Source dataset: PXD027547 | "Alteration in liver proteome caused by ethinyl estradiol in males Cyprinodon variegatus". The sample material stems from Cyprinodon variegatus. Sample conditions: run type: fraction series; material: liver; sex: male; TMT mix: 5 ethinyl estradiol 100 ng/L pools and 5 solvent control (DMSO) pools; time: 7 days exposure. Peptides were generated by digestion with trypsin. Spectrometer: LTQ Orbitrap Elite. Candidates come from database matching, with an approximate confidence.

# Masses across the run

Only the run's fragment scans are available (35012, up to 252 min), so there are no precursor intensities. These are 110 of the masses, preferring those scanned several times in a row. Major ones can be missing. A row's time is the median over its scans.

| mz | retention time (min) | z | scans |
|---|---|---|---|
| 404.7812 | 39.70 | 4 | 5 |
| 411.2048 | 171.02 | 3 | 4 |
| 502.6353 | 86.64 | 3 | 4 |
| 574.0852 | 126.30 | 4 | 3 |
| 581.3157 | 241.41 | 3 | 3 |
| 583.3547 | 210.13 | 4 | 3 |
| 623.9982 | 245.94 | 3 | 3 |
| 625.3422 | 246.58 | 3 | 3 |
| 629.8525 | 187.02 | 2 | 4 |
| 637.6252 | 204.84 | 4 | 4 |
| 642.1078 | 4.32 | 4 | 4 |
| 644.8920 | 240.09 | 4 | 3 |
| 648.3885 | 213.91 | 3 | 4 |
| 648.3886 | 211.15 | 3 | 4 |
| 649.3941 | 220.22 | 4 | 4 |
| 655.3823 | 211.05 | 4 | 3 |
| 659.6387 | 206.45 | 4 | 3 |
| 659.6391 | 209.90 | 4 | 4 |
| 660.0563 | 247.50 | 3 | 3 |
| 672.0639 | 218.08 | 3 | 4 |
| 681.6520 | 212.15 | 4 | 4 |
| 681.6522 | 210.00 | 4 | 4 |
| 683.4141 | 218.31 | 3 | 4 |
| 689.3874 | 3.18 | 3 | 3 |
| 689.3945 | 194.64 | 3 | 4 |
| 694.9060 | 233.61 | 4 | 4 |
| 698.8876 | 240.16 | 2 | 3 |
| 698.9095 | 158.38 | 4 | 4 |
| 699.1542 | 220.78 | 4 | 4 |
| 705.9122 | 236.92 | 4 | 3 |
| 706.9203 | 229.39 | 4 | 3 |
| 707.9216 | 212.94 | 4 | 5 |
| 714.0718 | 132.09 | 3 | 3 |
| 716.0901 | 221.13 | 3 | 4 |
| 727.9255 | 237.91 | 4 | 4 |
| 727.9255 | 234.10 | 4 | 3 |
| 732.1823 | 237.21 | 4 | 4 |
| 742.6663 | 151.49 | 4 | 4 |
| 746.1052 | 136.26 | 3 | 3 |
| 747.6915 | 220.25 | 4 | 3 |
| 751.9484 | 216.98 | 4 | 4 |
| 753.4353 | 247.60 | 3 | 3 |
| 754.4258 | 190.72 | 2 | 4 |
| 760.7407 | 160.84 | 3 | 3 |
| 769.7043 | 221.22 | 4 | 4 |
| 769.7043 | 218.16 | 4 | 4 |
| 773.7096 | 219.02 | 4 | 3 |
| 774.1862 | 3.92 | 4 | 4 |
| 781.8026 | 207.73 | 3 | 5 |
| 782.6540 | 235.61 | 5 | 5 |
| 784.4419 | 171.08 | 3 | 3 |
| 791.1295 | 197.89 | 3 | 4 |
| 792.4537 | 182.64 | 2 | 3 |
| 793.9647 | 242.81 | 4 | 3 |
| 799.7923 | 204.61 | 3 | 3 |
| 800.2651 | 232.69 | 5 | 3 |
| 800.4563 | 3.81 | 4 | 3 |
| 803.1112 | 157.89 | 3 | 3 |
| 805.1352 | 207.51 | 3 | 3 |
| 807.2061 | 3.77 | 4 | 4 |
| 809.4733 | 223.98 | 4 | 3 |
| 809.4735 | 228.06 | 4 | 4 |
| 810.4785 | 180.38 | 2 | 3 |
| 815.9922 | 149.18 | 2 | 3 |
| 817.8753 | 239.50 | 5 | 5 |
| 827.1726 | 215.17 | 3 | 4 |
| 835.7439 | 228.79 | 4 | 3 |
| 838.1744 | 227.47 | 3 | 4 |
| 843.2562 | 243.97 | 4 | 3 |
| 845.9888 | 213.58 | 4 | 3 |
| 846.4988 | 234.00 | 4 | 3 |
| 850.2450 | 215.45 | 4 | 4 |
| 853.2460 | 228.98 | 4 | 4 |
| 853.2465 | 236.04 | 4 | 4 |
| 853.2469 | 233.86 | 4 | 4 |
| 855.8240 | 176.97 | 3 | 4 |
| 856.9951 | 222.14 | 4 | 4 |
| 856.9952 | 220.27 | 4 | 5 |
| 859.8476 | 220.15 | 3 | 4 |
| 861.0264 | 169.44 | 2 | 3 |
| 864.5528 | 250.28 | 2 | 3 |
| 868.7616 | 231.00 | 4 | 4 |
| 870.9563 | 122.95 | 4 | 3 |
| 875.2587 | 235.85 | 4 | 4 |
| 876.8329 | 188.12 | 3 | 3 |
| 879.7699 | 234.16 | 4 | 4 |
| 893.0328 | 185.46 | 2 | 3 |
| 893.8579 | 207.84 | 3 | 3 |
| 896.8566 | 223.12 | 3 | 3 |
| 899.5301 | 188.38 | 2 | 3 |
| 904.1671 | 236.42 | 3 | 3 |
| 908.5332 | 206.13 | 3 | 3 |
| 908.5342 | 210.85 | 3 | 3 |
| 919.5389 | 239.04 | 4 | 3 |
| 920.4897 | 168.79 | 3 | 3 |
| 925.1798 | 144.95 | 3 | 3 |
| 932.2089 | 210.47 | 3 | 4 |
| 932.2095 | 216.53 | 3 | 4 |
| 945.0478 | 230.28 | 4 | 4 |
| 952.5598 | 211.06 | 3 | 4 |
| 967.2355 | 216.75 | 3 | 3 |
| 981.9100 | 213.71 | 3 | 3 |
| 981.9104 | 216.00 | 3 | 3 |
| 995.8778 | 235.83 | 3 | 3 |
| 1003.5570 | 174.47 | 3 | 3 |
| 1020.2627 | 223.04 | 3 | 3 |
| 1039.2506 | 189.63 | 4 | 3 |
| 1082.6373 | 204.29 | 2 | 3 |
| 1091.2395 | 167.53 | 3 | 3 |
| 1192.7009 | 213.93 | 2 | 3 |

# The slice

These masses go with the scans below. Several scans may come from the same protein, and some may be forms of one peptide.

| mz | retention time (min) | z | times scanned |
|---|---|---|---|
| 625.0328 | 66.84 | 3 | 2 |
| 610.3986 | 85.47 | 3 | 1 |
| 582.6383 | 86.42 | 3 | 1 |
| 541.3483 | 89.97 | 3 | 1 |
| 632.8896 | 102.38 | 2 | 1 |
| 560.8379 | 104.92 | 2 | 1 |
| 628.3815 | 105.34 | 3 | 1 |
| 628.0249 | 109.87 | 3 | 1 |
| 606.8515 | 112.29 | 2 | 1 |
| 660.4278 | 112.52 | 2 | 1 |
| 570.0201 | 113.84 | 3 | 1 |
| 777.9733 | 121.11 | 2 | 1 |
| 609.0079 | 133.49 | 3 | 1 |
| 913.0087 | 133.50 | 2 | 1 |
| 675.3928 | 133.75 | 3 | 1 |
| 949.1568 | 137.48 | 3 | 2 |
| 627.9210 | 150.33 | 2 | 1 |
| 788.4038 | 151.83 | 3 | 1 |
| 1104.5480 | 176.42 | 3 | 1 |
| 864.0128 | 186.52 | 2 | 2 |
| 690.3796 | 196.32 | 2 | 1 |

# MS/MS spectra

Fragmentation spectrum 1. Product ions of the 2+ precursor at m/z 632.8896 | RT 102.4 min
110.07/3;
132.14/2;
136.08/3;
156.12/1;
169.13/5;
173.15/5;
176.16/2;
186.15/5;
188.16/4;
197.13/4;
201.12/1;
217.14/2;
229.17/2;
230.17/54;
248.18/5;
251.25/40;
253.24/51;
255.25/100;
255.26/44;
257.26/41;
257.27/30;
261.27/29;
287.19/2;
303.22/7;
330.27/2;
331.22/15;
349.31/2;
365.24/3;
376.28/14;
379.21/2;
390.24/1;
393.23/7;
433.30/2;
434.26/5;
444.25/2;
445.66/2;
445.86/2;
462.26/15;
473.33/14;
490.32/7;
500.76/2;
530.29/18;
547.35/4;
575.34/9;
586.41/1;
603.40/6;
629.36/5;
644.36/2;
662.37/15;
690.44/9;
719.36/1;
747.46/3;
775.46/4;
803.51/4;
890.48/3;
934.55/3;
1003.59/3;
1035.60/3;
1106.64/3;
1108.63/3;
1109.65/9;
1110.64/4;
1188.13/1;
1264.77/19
Peak annotations:
  230.17 whole tag
  303.22 a1
  331.22 b1
  376.28 y1
  434.26 a2
  444.25 b2-H2O
  462.26 b2
  490.32 y2
  547.35 a3
  575.34 b3
  603.40 y3
  644.36 b4-H2O
  662.37 b4
  690.44 y4
  747.46 a5
  775.46 b5
  803.51 y5
  934.55 y6
  1264.77 parent
Proposed peptide: [TMT6plex]-TMLSLNK[TMT6plex] [high]

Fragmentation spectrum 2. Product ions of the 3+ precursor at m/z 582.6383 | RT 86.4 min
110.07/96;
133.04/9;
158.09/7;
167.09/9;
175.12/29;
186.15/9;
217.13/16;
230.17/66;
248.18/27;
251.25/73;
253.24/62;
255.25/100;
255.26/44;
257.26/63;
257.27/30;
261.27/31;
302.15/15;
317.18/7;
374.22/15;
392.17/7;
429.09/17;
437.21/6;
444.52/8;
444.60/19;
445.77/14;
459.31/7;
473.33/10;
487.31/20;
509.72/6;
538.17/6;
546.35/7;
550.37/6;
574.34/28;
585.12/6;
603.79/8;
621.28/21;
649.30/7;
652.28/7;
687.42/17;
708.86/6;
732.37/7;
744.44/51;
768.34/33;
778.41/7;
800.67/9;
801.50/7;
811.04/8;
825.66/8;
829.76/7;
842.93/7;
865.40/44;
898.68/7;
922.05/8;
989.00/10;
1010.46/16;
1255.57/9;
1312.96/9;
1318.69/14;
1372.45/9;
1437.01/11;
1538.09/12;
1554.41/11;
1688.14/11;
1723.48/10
Peak annotations:
  110.07 imm H
  133.04 imm C(cam)
  158.09 y1-NH3
  175.12 y1
  230.17 whole tag
  302.15 PFG internal
  374.22 b2
  392.17 y3
  459.31 a3
  487.31 b3
  546.35 a4
  574.34 b4
  621.28 y6
  687.42 b5
  744.44 b6
  768.34 y7
  865.40 y8
Proposed peptide: [TMT6plex]-GSLSLGHPFGATGC[Carbamidomethyl]R [high]

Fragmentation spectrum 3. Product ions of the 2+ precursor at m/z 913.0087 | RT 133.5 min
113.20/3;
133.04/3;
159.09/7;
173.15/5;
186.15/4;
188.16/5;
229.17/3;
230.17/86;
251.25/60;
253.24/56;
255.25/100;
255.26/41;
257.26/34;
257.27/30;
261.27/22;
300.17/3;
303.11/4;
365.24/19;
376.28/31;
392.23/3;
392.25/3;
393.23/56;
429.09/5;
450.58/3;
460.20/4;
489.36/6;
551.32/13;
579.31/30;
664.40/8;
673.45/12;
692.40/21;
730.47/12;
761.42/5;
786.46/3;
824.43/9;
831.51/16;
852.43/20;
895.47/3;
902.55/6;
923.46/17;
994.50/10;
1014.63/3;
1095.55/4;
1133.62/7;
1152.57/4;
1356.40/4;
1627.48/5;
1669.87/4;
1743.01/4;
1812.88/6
Peak annotations:
  133.04 imm C(cam)
  159.09 imm W
  230.17 whole tag
  303.11 C[Carbamidomethyl]AA internal
  365.24 a1
  376.28 y1
  393.23 b1
  460.20 WLC[Carbamidomethyl] internal
  489.36 y2
  551.32 a2
  579.31 b2
  664.40 a3
  673.45 y4
  692.40 b3
  730.47 y5
  824.43 a4
  831.51 y6
  852.43 b4
  895.47 a5
  902.55 y7
  923.46 b5
  994.50 b6
  1095.55 b7
  1133.62 y9
  1152.57 b8
Proposed peptide: [TMT6plex]-YWLC[Carbamidomethyl]AATGPSIK[TMT6plex] [high]

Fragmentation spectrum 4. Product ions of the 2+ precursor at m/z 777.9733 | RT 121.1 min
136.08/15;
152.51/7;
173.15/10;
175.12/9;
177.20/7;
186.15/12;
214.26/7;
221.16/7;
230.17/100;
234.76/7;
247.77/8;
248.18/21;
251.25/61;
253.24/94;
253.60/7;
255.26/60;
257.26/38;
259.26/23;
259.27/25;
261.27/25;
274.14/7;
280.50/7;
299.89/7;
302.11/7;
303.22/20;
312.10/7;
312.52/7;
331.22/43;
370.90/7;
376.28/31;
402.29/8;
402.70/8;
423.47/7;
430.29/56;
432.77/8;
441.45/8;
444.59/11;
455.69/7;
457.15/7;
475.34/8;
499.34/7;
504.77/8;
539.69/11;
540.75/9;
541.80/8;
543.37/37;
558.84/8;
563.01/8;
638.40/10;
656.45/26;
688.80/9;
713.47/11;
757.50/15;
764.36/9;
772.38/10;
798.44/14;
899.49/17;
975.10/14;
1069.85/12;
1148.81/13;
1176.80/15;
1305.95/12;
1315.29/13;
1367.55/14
Peak annotations:
  136.08 imm Y
  230.17 whole tag
  303.22 a1
  331.22 b1
  376.28 y1
  402.29 a2
  430.29 b2
  475.34 y2
  543.37 b3
  638.40 y3
  656.45 b4
  757.50 b5
  798.44 y4
  899.49 y5
Proposed peptide: [TMT6plex]-TVILTC[Carbamidomethyl]YVK[TMT6plex] [high]

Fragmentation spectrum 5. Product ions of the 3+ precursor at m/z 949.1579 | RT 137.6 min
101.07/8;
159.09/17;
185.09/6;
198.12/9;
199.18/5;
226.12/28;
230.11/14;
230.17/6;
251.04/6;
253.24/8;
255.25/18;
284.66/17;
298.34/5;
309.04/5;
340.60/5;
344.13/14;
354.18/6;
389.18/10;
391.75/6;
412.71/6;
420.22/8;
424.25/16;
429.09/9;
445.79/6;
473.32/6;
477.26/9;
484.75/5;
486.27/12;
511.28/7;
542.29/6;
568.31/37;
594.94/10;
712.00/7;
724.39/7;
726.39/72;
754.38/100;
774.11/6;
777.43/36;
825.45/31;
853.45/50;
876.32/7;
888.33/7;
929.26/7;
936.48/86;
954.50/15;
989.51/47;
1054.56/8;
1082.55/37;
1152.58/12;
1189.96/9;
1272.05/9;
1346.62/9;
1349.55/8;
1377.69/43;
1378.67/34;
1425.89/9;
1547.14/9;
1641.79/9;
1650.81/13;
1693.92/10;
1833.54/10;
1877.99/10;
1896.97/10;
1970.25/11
Peak annotations:
  101.07 imm Q
  159.09 imm W
  198.12 PQ-CO internal
  226.12 PQ internal
  230.11 TQ internal
  230.17 whole tag
  284.66 b4^2
  344.13 PDM internal
  389.18 PQY internal
  420.22 y4
  424.25 b2
  511.28 b3
  568.31 b4
  726.39 a5
  754.38 b5
  777.43 y7
  825.45 a6
  853.45 b6
  936.48 b7-H2O
  954.50 b7
  989.51 y9
  1054.56 a8
  1082.55 b8
  1152.58 y10
  1377.69 y12
  1650.81 y15
Proposed peptide: [TMT6plex]-GHSGWVTQIATTPQYPDMILSASR [high]

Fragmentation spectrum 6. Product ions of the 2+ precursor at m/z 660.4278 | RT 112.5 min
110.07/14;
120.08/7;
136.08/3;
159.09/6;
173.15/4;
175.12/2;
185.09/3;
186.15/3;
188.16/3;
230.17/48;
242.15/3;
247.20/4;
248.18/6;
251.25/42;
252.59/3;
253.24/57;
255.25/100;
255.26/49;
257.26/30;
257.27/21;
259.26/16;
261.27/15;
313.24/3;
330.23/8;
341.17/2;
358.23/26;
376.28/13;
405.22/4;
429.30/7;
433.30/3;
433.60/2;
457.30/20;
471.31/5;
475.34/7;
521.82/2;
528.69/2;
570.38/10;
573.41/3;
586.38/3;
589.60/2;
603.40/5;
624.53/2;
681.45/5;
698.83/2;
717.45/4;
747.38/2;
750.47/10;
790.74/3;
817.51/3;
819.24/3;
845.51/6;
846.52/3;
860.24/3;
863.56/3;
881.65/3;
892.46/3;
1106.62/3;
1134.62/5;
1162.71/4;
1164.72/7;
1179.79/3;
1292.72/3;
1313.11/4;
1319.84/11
Peak annotations:
  120.08 imm F
  230.17 whole tag
  330.23 a1
  358.23 b1
  376.28 y1
  429.30 a2
  457.30 b2
  475.34 y2
  570.38 b3
  586.38 y3-NH3
  603.40 y3
  717.45 b4
  750.47 y4
  817.51 a5
  845.51 b5
  846.52 y5-NH3
  863.56 y5
  1319.84 parent
Proposed peptide: [TMT6plex]-QVLFQVK[TMT6plex] [high]

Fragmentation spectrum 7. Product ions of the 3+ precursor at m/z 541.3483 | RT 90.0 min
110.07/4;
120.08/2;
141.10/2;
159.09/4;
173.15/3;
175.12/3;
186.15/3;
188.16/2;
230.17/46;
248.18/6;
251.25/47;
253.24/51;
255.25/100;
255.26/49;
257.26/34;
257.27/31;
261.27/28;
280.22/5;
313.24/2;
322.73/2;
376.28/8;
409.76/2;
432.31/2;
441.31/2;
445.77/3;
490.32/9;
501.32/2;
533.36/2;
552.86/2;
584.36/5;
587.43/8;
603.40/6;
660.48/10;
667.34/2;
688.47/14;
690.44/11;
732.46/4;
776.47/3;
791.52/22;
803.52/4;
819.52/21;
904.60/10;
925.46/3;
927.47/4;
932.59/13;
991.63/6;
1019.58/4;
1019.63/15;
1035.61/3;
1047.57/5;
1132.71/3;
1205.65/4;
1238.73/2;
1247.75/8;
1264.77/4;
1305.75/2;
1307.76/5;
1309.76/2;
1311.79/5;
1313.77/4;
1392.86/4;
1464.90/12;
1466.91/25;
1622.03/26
Against scan 1, the neutral mass is about 357.26 Da heavier. The peaks in common include that scan's y1, y2, y3, y4 and y5. Shifted by that mass: scan 1's b1 to 688.47 (b2 here), b2 to 819.52 (b3 here), b3 to 932.59 (b4 here), b4 to 1019.63 (b5 here), b5 to 1132.71 (b6 here).
Peak annotations:
  230.17 whole tag
  376.28 y1
  490.32 y2
  501.32 b5-H2O^2
  587.43 b1
  603.40 y3
  660.48 a2
  688.47 b2
  690.44 y4
  791.52 a3
  803.52 y5
  819.52 b3
  904.60 a4
  932.59 b4
  991.63 a5
  1019.63 b5
  1035.61 y7
  1132.71 b6
  1622.03 parent
Proposed peptide: [TMT6plex]-K[TMT6plex]TMLSLNK[TMT6plex] [high]

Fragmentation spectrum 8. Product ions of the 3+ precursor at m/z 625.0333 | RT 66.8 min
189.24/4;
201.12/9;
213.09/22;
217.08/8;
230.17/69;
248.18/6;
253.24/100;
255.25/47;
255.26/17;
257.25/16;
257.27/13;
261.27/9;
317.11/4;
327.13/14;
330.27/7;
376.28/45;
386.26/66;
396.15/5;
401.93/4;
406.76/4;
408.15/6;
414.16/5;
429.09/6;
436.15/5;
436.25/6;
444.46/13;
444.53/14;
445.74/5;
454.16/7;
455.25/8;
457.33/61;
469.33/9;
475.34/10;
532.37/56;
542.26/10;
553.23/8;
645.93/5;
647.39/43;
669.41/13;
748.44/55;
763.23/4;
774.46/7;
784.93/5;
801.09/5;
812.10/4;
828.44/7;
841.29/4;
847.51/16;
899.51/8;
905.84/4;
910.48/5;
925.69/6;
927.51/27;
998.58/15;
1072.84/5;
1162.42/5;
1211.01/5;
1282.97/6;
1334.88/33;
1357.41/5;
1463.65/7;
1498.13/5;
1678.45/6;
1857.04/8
Peak annotations:
  230.17 whole tag
  317.11 DNS internal
  327.13 PDN internal
  376.28 y1
  414.16 PDNS internal
  455.25 b7-H2O^2
  457.33 b2
  475.34 y2
  532.37 y3
  647.39 y4
  669.41 b4
  748.44 y5
  847.51 y6
  899.51 a7
  910.48 b7-NH3
  927.51 b7
Proposed peptide: VK[TMT6plex]PDNSGVVTDGVK[TMT6plex] [high]

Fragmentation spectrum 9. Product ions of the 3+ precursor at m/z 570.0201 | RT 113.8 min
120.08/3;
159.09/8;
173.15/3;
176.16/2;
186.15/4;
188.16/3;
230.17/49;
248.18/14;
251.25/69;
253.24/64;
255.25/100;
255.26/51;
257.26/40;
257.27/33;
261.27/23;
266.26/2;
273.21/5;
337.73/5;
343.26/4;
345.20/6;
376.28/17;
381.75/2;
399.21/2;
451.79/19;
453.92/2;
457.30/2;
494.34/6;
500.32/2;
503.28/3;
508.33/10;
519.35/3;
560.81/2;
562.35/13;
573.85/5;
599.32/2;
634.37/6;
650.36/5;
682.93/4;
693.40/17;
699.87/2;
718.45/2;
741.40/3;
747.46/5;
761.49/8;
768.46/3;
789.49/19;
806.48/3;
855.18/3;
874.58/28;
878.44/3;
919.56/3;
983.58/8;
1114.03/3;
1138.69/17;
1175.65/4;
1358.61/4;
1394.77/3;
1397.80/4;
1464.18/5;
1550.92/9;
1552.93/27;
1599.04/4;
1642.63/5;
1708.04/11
Peak annotations:
  159.09 imm W
  230.17 whole tag
  345.20 b1
  376.28 y1
  451.79 b4^2
  508.33 b5^2
  562.35 y2
  573.85 b6^2
  693.40 y3
  761.49 a3
  789.49 b3
  806.48 y4
  919.56 y5
  1708.04 parent
Proposed peptide: [TMT6plex]-DK[TMT6plex]SIIMWK[TMT6plex] [high]

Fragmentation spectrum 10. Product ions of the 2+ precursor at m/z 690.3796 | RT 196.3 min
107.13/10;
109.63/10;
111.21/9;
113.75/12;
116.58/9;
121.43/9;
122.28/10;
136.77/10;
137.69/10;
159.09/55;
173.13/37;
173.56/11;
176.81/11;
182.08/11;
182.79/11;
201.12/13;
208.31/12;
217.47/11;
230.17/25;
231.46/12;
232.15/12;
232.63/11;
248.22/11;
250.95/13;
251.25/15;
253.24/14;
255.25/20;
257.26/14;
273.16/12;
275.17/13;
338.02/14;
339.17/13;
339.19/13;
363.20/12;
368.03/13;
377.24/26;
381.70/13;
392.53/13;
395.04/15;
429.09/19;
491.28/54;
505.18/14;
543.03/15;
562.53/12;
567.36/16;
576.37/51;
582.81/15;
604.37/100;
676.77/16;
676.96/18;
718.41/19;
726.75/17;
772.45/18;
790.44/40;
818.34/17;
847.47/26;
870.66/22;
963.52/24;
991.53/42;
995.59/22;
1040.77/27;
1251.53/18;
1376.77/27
Peak annotations:
  159.09 imm W
  230.17 whole tag
  377.24 b1
  491.28 b2
  576.37 a3
  604.37 b3
  772.45 b4-H2O
  790.44 b4
  847.47 b5
  963.52 a7
  991.53 b7
Proposed peptide: [TMT6plex]-FNLWGGSLSLG [high]

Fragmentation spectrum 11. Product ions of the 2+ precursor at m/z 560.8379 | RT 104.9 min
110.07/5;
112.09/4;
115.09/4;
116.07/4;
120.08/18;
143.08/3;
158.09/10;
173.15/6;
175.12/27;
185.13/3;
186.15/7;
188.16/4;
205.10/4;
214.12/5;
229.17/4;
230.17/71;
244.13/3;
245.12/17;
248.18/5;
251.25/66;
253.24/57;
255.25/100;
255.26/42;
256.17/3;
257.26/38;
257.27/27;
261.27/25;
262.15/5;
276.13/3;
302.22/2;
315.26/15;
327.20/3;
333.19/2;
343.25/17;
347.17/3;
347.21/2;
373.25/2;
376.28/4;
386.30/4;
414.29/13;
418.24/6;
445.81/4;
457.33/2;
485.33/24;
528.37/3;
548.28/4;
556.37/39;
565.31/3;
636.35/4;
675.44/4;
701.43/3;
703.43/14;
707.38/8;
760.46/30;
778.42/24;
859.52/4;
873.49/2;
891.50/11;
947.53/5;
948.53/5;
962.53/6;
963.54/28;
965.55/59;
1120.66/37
Peak annotations:
  112.09 imm R-NH3
  120.08 imm F
  158.09 y1-NH3
  175.12 y1
  214.12 AAA internal
  230.17 whole tag
  244.13 GVS internal
  245.12 y2-NH3
  262.15 y2
  276.13 AFG internal
  315.26 a1
  343.25 b1
  347.17 AAFG internal
  386.30 a2
  414.29 b2
  418.24 y4
  457.33 a3
  485.33 b3
  528.37 a4
  548.28 y5-NH3
  556.37 b4
  565.31 y5
  636.35 y6
  675.44 a5
  703.43 b5
  707.38 y7
  760.46 b6
  778.42 y8
  859.52 b7
  1120.66 parent
Proposed peptide: [TMT6plex]-LAAAFGVSR [high]

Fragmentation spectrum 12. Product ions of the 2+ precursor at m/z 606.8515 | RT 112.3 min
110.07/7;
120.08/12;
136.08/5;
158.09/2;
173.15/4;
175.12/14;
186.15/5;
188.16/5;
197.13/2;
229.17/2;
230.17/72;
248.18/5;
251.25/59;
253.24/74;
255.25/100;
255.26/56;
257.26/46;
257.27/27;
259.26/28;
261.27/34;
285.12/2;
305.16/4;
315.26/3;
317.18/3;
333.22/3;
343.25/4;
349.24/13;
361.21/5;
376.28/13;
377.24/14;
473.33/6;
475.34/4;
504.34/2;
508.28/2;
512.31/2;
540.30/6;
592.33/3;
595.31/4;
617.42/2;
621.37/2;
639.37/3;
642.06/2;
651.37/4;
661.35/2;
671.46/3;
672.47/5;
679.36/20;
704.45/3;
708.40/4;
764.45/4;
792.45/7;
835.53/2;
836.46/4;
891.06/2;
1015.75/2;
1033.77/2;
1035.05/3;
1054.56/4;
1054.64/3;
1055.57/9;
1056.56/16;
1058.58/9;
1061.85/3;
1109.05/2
Peak annotations:
  120.08 imm F
  158.09 y1-NH3
  175.12 y1
  230.17 whole tag
  305.16 y2-NH3
  349.24 a1
  377.24 b1
  592.33 b3
  621.37 y5
  651.37 a4
  661.35 b4-H2O
  679.36 b4
  708.40 y6
  764.45 a5
  792.45 b5
  836.46 y7
Proposed peptide: [TMT6plex]-FQSSIVFR [fairly high]

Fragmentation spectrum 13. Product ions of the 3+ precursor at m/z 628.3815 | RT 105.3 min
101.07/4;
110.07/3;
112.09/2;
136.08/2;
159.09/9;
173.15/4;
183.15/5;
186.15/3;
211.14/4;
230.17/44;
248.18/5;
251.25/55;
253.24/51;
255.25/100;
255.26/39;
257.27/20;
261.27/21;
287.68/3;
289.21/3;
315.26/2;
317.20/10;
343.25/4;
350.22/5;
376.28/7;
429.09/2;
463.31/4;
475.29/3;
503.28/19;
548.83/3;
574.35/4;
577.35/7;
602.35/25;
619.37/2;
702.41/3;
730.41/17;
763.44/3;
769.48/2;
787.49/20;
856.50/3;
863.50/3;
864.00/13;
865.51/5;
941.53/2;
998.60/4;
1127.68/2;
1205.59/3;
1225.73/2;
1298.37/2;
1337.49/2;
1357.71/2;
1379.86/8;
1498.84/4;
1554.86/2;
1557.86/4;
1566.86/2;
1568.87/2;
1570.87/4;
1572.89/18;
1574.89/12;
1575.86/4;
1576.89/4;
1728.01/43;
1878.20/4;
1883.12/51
Peak annotations:
  101.07 imm Q
  112.09 imm R-NH3
  159.09 imm W
  230.17 whole tag
  289.21 a1
  317.20 b1
  376.28 y1
  463.31 y2
  475.29 a2
  503.28 b2
  548.83 b7^2
  574.35 a3
  577.35 y3
  602.35 b3
  702.41 a4
  730.41 b4
  769.48 y5-H2O
  787.49 y5
  1883.12 parent
Proposed peptide: [TMT6plex]-SWVQPLRPLNSK[TMT6plex] [high]

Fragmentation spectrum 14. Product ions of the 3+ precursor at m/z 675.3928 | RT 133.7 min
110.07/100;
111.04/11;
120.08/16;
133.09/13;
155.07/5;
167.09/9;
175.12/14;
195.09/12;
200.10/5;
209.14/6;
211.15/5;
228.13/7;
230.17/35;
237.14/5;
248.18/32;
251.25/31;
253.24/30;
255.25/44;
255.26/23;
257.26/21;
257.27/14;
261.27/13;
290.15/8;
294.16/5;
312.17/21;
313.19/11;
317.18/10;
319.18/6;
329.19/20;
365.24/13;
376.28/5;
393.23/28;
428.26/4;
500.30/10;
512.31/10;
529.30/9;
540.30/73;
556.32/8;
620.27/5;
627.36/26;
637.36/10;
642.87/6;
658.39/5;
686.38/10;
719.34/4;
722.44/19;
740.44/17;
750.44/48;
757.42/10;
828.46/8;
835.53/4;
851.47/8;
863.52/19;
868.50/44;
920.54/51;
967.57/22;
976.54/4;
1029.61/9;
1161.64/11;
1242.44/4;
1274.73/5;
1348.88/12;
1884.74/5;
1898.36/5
Peak annotations:
  110.07 imm H
  120.08 imm F
  167.09 GH-CO internal
  175.12 y1
  195.09 GH internal
  200.10 AQ internal
  209.14 HV-CO internal
  211.15 PI internal
  228.13 VQ internal
  230.17 whole tag
  237.14 HV internal
  294.16 GHV internal
  312.17 y3-NH3
  313.19 QIA internal
  329.19 y3
  365.24 a1
  393.23 b1
  428.26 y4
  512.31 a2
  529.30 b7^2
  540.30 b2
  556.32 y5
  627.36 y6
  637.36 b3
  642.87 b9^2
  722.44 a4
  740.44 y7
  750.44 b4
  835.53 a5
  851.47 y8-NH3
  863.52 b5
  868.50 y8
  920.54 b6
  967.57 y9
  1274.73 y12
Proposed peptide: [TMT6plex]-YFPIIGHVQIAQVPGR [high]

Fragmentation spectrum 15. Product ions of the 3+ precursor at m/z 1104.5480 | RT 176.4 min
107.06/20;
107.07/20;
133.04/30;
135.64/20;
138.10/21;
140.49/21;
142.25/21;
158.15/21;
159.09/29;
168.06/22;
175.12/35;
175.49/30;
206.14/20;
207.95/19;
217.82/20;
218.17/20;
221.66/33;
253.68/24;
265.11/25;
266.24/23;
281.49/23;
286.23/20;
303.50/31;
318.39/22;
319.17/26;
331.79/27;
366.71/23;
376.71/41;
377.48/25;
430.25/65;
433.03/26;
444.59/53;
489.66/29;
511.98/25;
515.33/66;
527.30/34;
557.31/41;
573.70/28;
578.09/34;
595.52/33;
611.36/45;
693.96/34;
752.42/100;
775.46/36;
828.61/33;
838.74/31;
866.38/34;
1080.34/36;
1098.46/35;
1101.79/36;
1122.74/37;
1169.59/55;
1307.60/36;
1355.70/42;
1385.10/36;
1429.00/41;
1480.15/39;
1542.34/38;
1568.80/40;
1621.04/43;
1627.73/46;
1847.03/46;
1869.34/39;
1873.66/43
Peak annotations:
  133.04 imm C(cam)
  159.09 imm W
  175.12 y1
  430.25 b2
  515.33 y4
  527.30 b3
  752.42 b5
  1169.59 y10
  1568.80 y14
Proposed peptide: [TMT6plex]-AEPPQC[Carbamidomethyl]TSLAWSADGQTLFAGYTDNLIR [fairly high]

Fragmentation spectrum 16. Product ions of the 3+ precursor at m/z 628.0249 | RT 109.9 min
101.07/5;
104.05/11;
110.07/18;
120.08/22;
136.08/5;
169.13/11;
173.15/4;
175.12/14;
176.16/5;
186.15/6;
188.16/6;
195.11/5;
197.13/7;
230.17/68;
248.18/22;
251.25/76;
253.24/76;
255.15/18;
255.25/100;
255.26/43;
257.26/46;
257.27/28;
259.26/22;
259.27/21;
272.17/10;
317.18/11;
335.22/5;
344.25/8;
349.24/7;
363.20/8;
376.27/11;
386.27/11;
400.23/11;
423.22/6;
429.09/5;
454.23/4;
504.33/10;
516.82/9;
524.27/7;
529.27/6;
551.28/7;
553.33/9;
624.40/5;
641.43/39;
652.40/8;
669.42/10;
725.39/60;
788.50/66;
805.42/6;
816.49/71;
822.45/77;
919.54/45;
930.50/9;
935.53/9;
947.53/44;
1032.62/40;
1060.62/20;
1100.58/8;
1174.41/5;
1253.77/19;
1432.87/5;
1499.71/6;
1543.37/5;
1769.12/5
Peak annotations:
  101.07 imm Q
  104.05 imm M
  120.08 imm F
  175.12 y1
  230.17 whole tag
  255.15 y2-NH3
  272.17 y2
  335.22 b4^2
  363.20 y6^2
  386.27 b1
  400.23 y3
  423.22 PPVE internal
  454.23 PVEQ internal
  529.27 y4
  551.28 PPVEQ internal
  553.33 b3-NH3
  641.43 a4
  652.40 b4-NH3
  669.42 b4
  725.39 y6
  788.50 a5
  805.42 y7-NH3
  816.49 b5
  822.45 y7
  919.54 a6
  930.50 b6-NH3
  935.53 y8
  947.53 b6
  1032.62 a7
  1060.62 b7
Proposed peptide: [TMT6plex]-RPSVFMLPPVEQPR [high]

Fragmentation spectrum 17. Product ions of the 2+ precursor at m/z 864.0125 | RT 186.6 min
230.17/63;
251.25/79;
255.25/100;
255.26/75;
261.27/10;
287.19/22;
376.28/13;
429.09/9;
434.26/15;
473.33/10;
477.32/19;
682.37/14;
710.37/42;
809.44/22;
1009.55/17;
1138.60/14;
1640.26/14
Peak annotations:
  230.17 whole tag
  287.19 b1
  376.28 y1
  434.26 b2
  477.32 y2
  682.37 a4
  710.37 b4
  809.44 b5
  1009.55 b7
Proposed peptide: [TMT6plex]-GFFEVLSQLTK[TMT6plex] [high]

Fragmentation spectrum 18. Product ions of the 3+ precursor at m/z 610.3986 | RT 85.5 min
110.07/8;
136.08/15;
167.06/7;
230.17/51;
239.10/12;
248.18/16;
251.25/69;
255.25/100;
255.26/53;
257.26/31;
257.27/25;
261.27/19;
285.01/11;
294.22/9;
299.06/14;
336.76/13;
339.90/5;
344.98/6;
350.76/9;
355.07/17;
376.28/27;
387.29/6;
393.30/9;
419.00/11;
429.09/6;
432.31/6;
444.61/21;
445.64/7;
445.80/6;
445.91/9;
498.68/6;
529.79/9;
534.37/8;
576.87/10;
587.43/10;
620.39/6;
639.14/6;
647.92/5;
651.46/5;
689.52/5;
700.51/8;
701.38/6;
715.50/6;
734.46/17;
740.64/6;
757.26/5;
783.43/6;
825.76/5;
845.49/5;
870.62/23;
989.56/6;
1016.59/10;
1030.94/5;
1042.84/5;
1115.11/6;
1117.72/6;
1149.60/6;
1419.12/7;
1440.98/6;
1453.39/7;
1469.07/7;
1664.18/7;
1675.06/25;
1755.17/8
Peak annotations:
  230.17 whole tag
  294.22 b1^2
  350.76 b2^2
  376.28 y1
  576.87 b7^2
  587.43 b1
  620.39 b8^2
  700.51 b2
  734.46 y5
  845.49 y6-NH3
  870.62 b4
  1016.59 y8
Proposed peptide: [TMT6plex]-K[TMT6plex]LLGPQGSTIK[TMT6plex] [high]

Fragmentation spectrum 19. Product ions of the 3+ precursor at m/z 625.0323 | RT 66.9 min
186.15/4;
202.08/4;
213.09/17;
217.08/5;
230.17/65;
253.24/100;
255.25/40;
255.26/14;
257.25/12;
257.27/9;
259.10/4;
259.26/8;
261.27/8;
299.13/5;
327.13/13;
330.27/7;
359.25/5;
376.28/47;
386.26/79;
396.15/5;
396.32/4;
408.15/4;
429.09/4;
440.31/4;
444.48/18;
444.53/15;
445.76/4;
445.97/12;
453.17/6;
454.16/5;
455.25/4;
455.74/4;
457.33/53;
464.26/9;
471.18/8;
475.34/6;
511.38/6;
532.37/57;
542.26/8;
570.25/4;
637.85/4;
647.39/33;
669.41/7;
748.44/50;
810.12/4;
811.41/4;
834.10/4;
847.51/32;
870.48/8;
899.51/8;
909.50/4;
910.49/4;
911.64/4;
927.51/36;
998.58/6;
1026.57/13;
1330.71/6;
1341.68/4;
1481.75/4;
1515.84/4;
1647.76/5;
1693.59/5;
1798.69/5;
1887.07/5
The same precursor as scan 8 and at about the same time. Recurring here: scan 8's b4, b7, y1, y2, y3, y4, y5 and y6.
Peak annotations:
  230.17 whole tag
  259.10 NSG internal
  327.13 PDN internal
  359.25 y1-NH3
  376.28 y1
  440.31 b2-NH3
  455.25 b7-H2O^2
  455.74 b7-NH3^2
  457.33 b2
  464.26 b7^2
  471.18 PDNSG internal
  475.34 y2
  532.37 y3
  570.25 PDNSGV internal
  647.39 y4
  669.41 b4
  748.44 y5
  847.51 y6
  870.48 b6
  899.51 a7
  909.50 b7-H2O
  910.49 b7-NH3
  927.51 b7
  998.58 a8
  1026.57 b8
Proposed peptide: VK[TMT6plex]PDNSGVVTDGVK[TMT6plex] [high]

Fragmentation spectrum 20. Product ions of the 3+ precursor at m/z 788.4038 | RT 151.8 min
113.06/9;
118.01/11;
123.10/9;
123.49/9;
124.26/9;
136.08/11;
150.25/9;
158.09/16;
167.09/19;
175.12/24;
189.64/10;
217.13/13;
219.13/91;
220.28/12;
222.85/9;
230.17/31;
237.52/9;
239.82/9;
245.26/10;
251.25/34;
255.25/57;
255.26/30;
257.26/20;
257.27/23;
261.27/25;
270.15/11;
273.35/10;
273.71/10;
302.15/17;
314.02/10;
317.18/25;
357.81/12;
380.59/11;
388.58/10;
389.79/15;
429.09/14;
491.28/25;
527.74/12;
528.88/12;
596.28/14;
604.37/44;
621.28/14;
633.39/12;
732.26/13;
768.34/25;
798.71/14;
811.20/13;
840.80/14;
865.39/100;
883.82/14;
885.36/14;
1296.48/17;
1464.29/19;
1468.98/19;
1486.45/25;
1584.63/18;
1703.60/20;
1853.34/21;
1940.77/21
Compared with scan 2, this peptide measures about 617.30 Da heavier. Recurring here: that scan's y1, y6, y7 and y8.
Peak annotations:
  158.09 y1-NH3
  175.12 y1
  230.17 whole tag
  302.15 PFG internal
  491.28 b2
  604.37 b3
  621.28 y6
  768.34 y7
  865.39 y8
Proposed peptide: [TMT6plex]-FNLWGGSLSLGHPFGATGC[Carbamidomethyl]R [fairly high]

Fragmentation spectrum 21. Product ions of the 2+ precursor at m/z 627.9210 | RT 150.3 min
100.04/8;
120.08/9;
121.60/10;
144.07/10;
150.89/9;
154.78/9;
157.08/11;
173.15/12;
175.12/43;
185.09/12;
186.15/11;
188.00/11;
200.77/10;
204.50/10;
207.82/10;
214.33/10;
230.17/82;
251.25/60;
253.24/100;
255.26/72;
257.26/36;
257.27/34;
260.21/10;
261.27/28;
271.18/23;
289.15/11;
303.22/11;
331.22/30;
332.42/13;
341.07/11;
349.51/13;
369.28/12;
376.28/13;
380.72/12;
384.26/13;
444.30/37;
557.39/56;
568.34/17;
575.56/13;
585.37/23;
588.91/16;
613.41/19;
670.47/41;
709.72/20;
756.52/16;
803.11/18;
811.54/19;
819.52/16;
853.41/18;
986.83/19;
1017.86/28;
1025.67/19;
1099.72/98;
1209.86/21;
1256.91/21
Peak annotations:
  175.12 y1
  230.17 whole tag
  271.18 y2-NH3
  303.22 a1
  331.22 b1
  384.26 y3-NH3
  444.30 b2
  557.39 b3
  568.34 y5-NH3
  585.37 y5
  670.47 b4
  811.54 y7
Proposed peptide: [TMT6plex]-TILLPSLLR [medium]

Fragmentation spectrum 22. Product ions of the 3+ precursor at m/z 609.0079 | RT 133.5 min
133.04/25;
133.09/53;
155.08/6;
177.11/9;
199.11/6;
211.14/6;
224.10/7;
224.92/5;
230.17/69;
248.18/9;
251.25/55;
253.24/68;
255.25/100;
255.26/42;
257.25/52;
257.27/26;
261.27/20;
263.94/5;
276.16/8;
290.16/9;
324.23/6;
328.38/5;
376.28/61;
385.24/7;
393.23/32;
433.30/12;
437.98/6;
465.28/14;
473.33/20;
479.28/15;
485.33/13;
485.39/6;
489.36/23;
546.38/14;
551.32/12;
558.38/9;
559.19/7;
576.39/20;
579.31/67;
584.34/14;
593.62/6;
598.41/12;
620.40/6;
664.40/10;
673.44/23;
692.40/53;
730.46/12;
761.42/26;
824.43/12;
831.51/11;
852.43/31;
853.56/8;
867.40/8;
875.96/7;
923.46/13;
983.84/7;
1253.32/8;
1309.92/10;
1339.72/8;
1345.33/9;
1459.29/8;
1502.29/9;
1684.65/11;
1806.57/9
The same neutral mass as scan 3, at another charge and at about the same time. The peaks in common include that scan's b3, b4, b5, y1, y2, y4, y5 and y6.
Peak annotations:
  133.04 imm C(cam)
  230.17 whole tag
  376.28 y1
  393.23 b1
  489.36 y2
  551.32 a2
  558.38 y3-H2O
  576.39 y3
  579.31 b2
  664.40 a3
  673.44 y4
  692.40 b3
  730.46 y5
  824.43 a4
  831.51 y6
  852.43 b4
  923.46 b5
Proposed peptide: [TMT6plex]-YWLC[Carbamidomethyl]AATGPSIK[TMT6plex] [high]

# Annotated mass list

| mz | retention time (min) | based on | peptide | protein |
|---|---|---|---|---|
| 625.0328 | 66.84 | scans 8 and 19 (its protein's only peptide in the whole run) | VK[TMT6plex]PDNSGVVTDGVK[TMT6plex] | Electron transfer flavoprotein subunit beta (A0A3Q2DAM2) (rests on one peptide) |
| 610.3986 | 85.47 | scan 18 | [TMT6plex]-K[TMT6plex]LLGPQGSTIK[TMT6plex] | KH domain-containing, RNA-binding, signal transduction-associated protein 1 (A0A3Q2FUE2) |
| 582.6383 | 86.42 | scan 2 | [TMT6plex]-GSLSLGHPFGATGC[Carbamidomethyl]R | Trifunctional enzyme subunit beta, mitochondrial (A0A3Q2EGP0) |
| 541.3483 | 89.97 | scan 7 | [TMT6plex]-K[TMT6plex]TMLSLNK[TMT6plex] | Trifunctional enzyme subunit beta, mitochondrial (A0A3Q2EGP0) |
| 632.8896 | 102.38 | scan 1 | [TMT6plex]-TMLSLNK[TMT6plex] | Trifunctional enzyme subunit beta, mitochondrial (A0A3Q2EGP0) |
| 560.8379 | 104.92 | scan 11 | [TMT6plex]-LAAAFGVSR | Trifunctional enzyme subunit beta, mitochondrial (A0A3Q2EGP0) |
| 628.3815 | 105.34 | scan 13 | [TMT6plex]-SWVQPLRPLNSK[TMT6plex] | Tripeptidyl-peptidase 2 (A0A3Q2E5U4) |
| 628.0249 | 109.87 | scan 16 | [TMT6plex]-RPSVFMLPPVEQPR | Ig-like domain-containing protein (A0A3Q2CMM1) |
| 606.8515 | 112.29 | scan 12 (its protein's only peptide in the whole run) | [TMT6plex]-FQSSIVFR | Inositol oxygenase (A0A3Q2DQQ1) (rests on one peptide) |
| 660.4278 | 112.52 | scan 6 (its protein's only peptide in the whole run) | [TMT6plex]-QVLFQVK[TMT6plex] | Ribonuclease T2, like (A0A3Q2DY15) (rests on one peptide) |
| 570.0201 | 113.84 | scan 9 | [TMT6plex]-DK[TMT6plex]SIIMWK[TMT6plex] | Small ribosomal subunit protein RACK1 (A0A3Q2DCN2) |
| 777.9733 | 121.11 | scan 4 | [TMT6plex]-TVILTC[Carbamidomethyl]YVK[TMT6plex] | Ig-like domain-containing protein (A0A3Q2CMM1) |
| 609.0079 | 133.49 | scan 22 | [TMT6plex]-YWLC[Carbamidomethyl]AATGPSIK[TMT6plex] | Small ribosomal subunit protein RACK1 (A0A3Q2DCN2) |
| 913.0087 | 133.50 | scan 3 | [TMT6plex]-YWLC[Carbamidomethyl]AATGPSIK[TMT6plex] | Small ribosomal subunit protein RACK1 (A0A3Q2DCN2) |
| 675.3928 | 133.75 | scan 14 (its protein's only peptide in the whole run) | [TMT6plex]-YFPIIGHVQIAQVPGR | Putative hydroxypyruvate isomerase (A0A3Q2DPR6) (rests on one peptide) |
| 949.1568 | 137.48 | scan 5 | [TMT6plex]-GHSGWVTQIATTPQYPDMILSASR | Small ribosomal subunit protein RACK1 (A0A3Q2DCN2) |
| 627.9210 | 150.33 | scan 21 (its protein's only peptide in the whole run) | [TMT6plex]-TILLPSLLR (uncertain) | Thyroid hormone responsive (A0A3Q2G119), if the peptide is right (rests on one peptide) |
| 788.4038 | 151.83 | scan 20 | [TMT6plex]-FNLWGGSLSLGHPFGATGC[Carbamidomethyl]R | Trifunctional enzyme subunit beta, mitochondrial (A0A3Q2EGP0) |
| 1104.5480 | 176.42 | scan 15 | [TMT6plex]-AEPPQC[Carbamidomethyl]TSLAWSADGQTLFAGYTDNLIR | Small ribosomal subunit protein RACK1 (A0A3Q2DCN2) |
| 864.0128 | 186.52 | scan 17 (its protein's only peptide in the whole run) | [TMT6plex]-GFFEVLSQLTK[TMT6plex] | Glucosamine 6-phosphate N-acetyltransferase (A0A3Q2CDN4) (rests on one peptide) |
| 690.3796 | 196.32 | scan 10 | [TMT6plex]-FNLWGGSLSLG | Trifunctional enzyme subunit beta, mitochondrial (A0A3Q2EGP0) |

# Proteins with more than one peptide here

- Scans 1, 2, 7, 10, 11 and 20: 6 peptides of Trifunctional enzyme subunit beta, mitochondrial (A0A3Q2EGP0). These scans cover residues 120-127, 169-177 and 282-301 of its 339 residues.
- Scans 3, 5, 9, 15 and 22: 4 peptides of Small ribosomal subunit protein RACK1 (A0A3Q2DCN2). These scans cover residues 13-44, 246-257 and 281-308 of its 317 residues.
- Scans 4 and 16: 2 peptides of Ig-like domain-containing protein (A0A3Q2CMM1). These scans cover residues 453-466 and 469-477 of its 575 residues.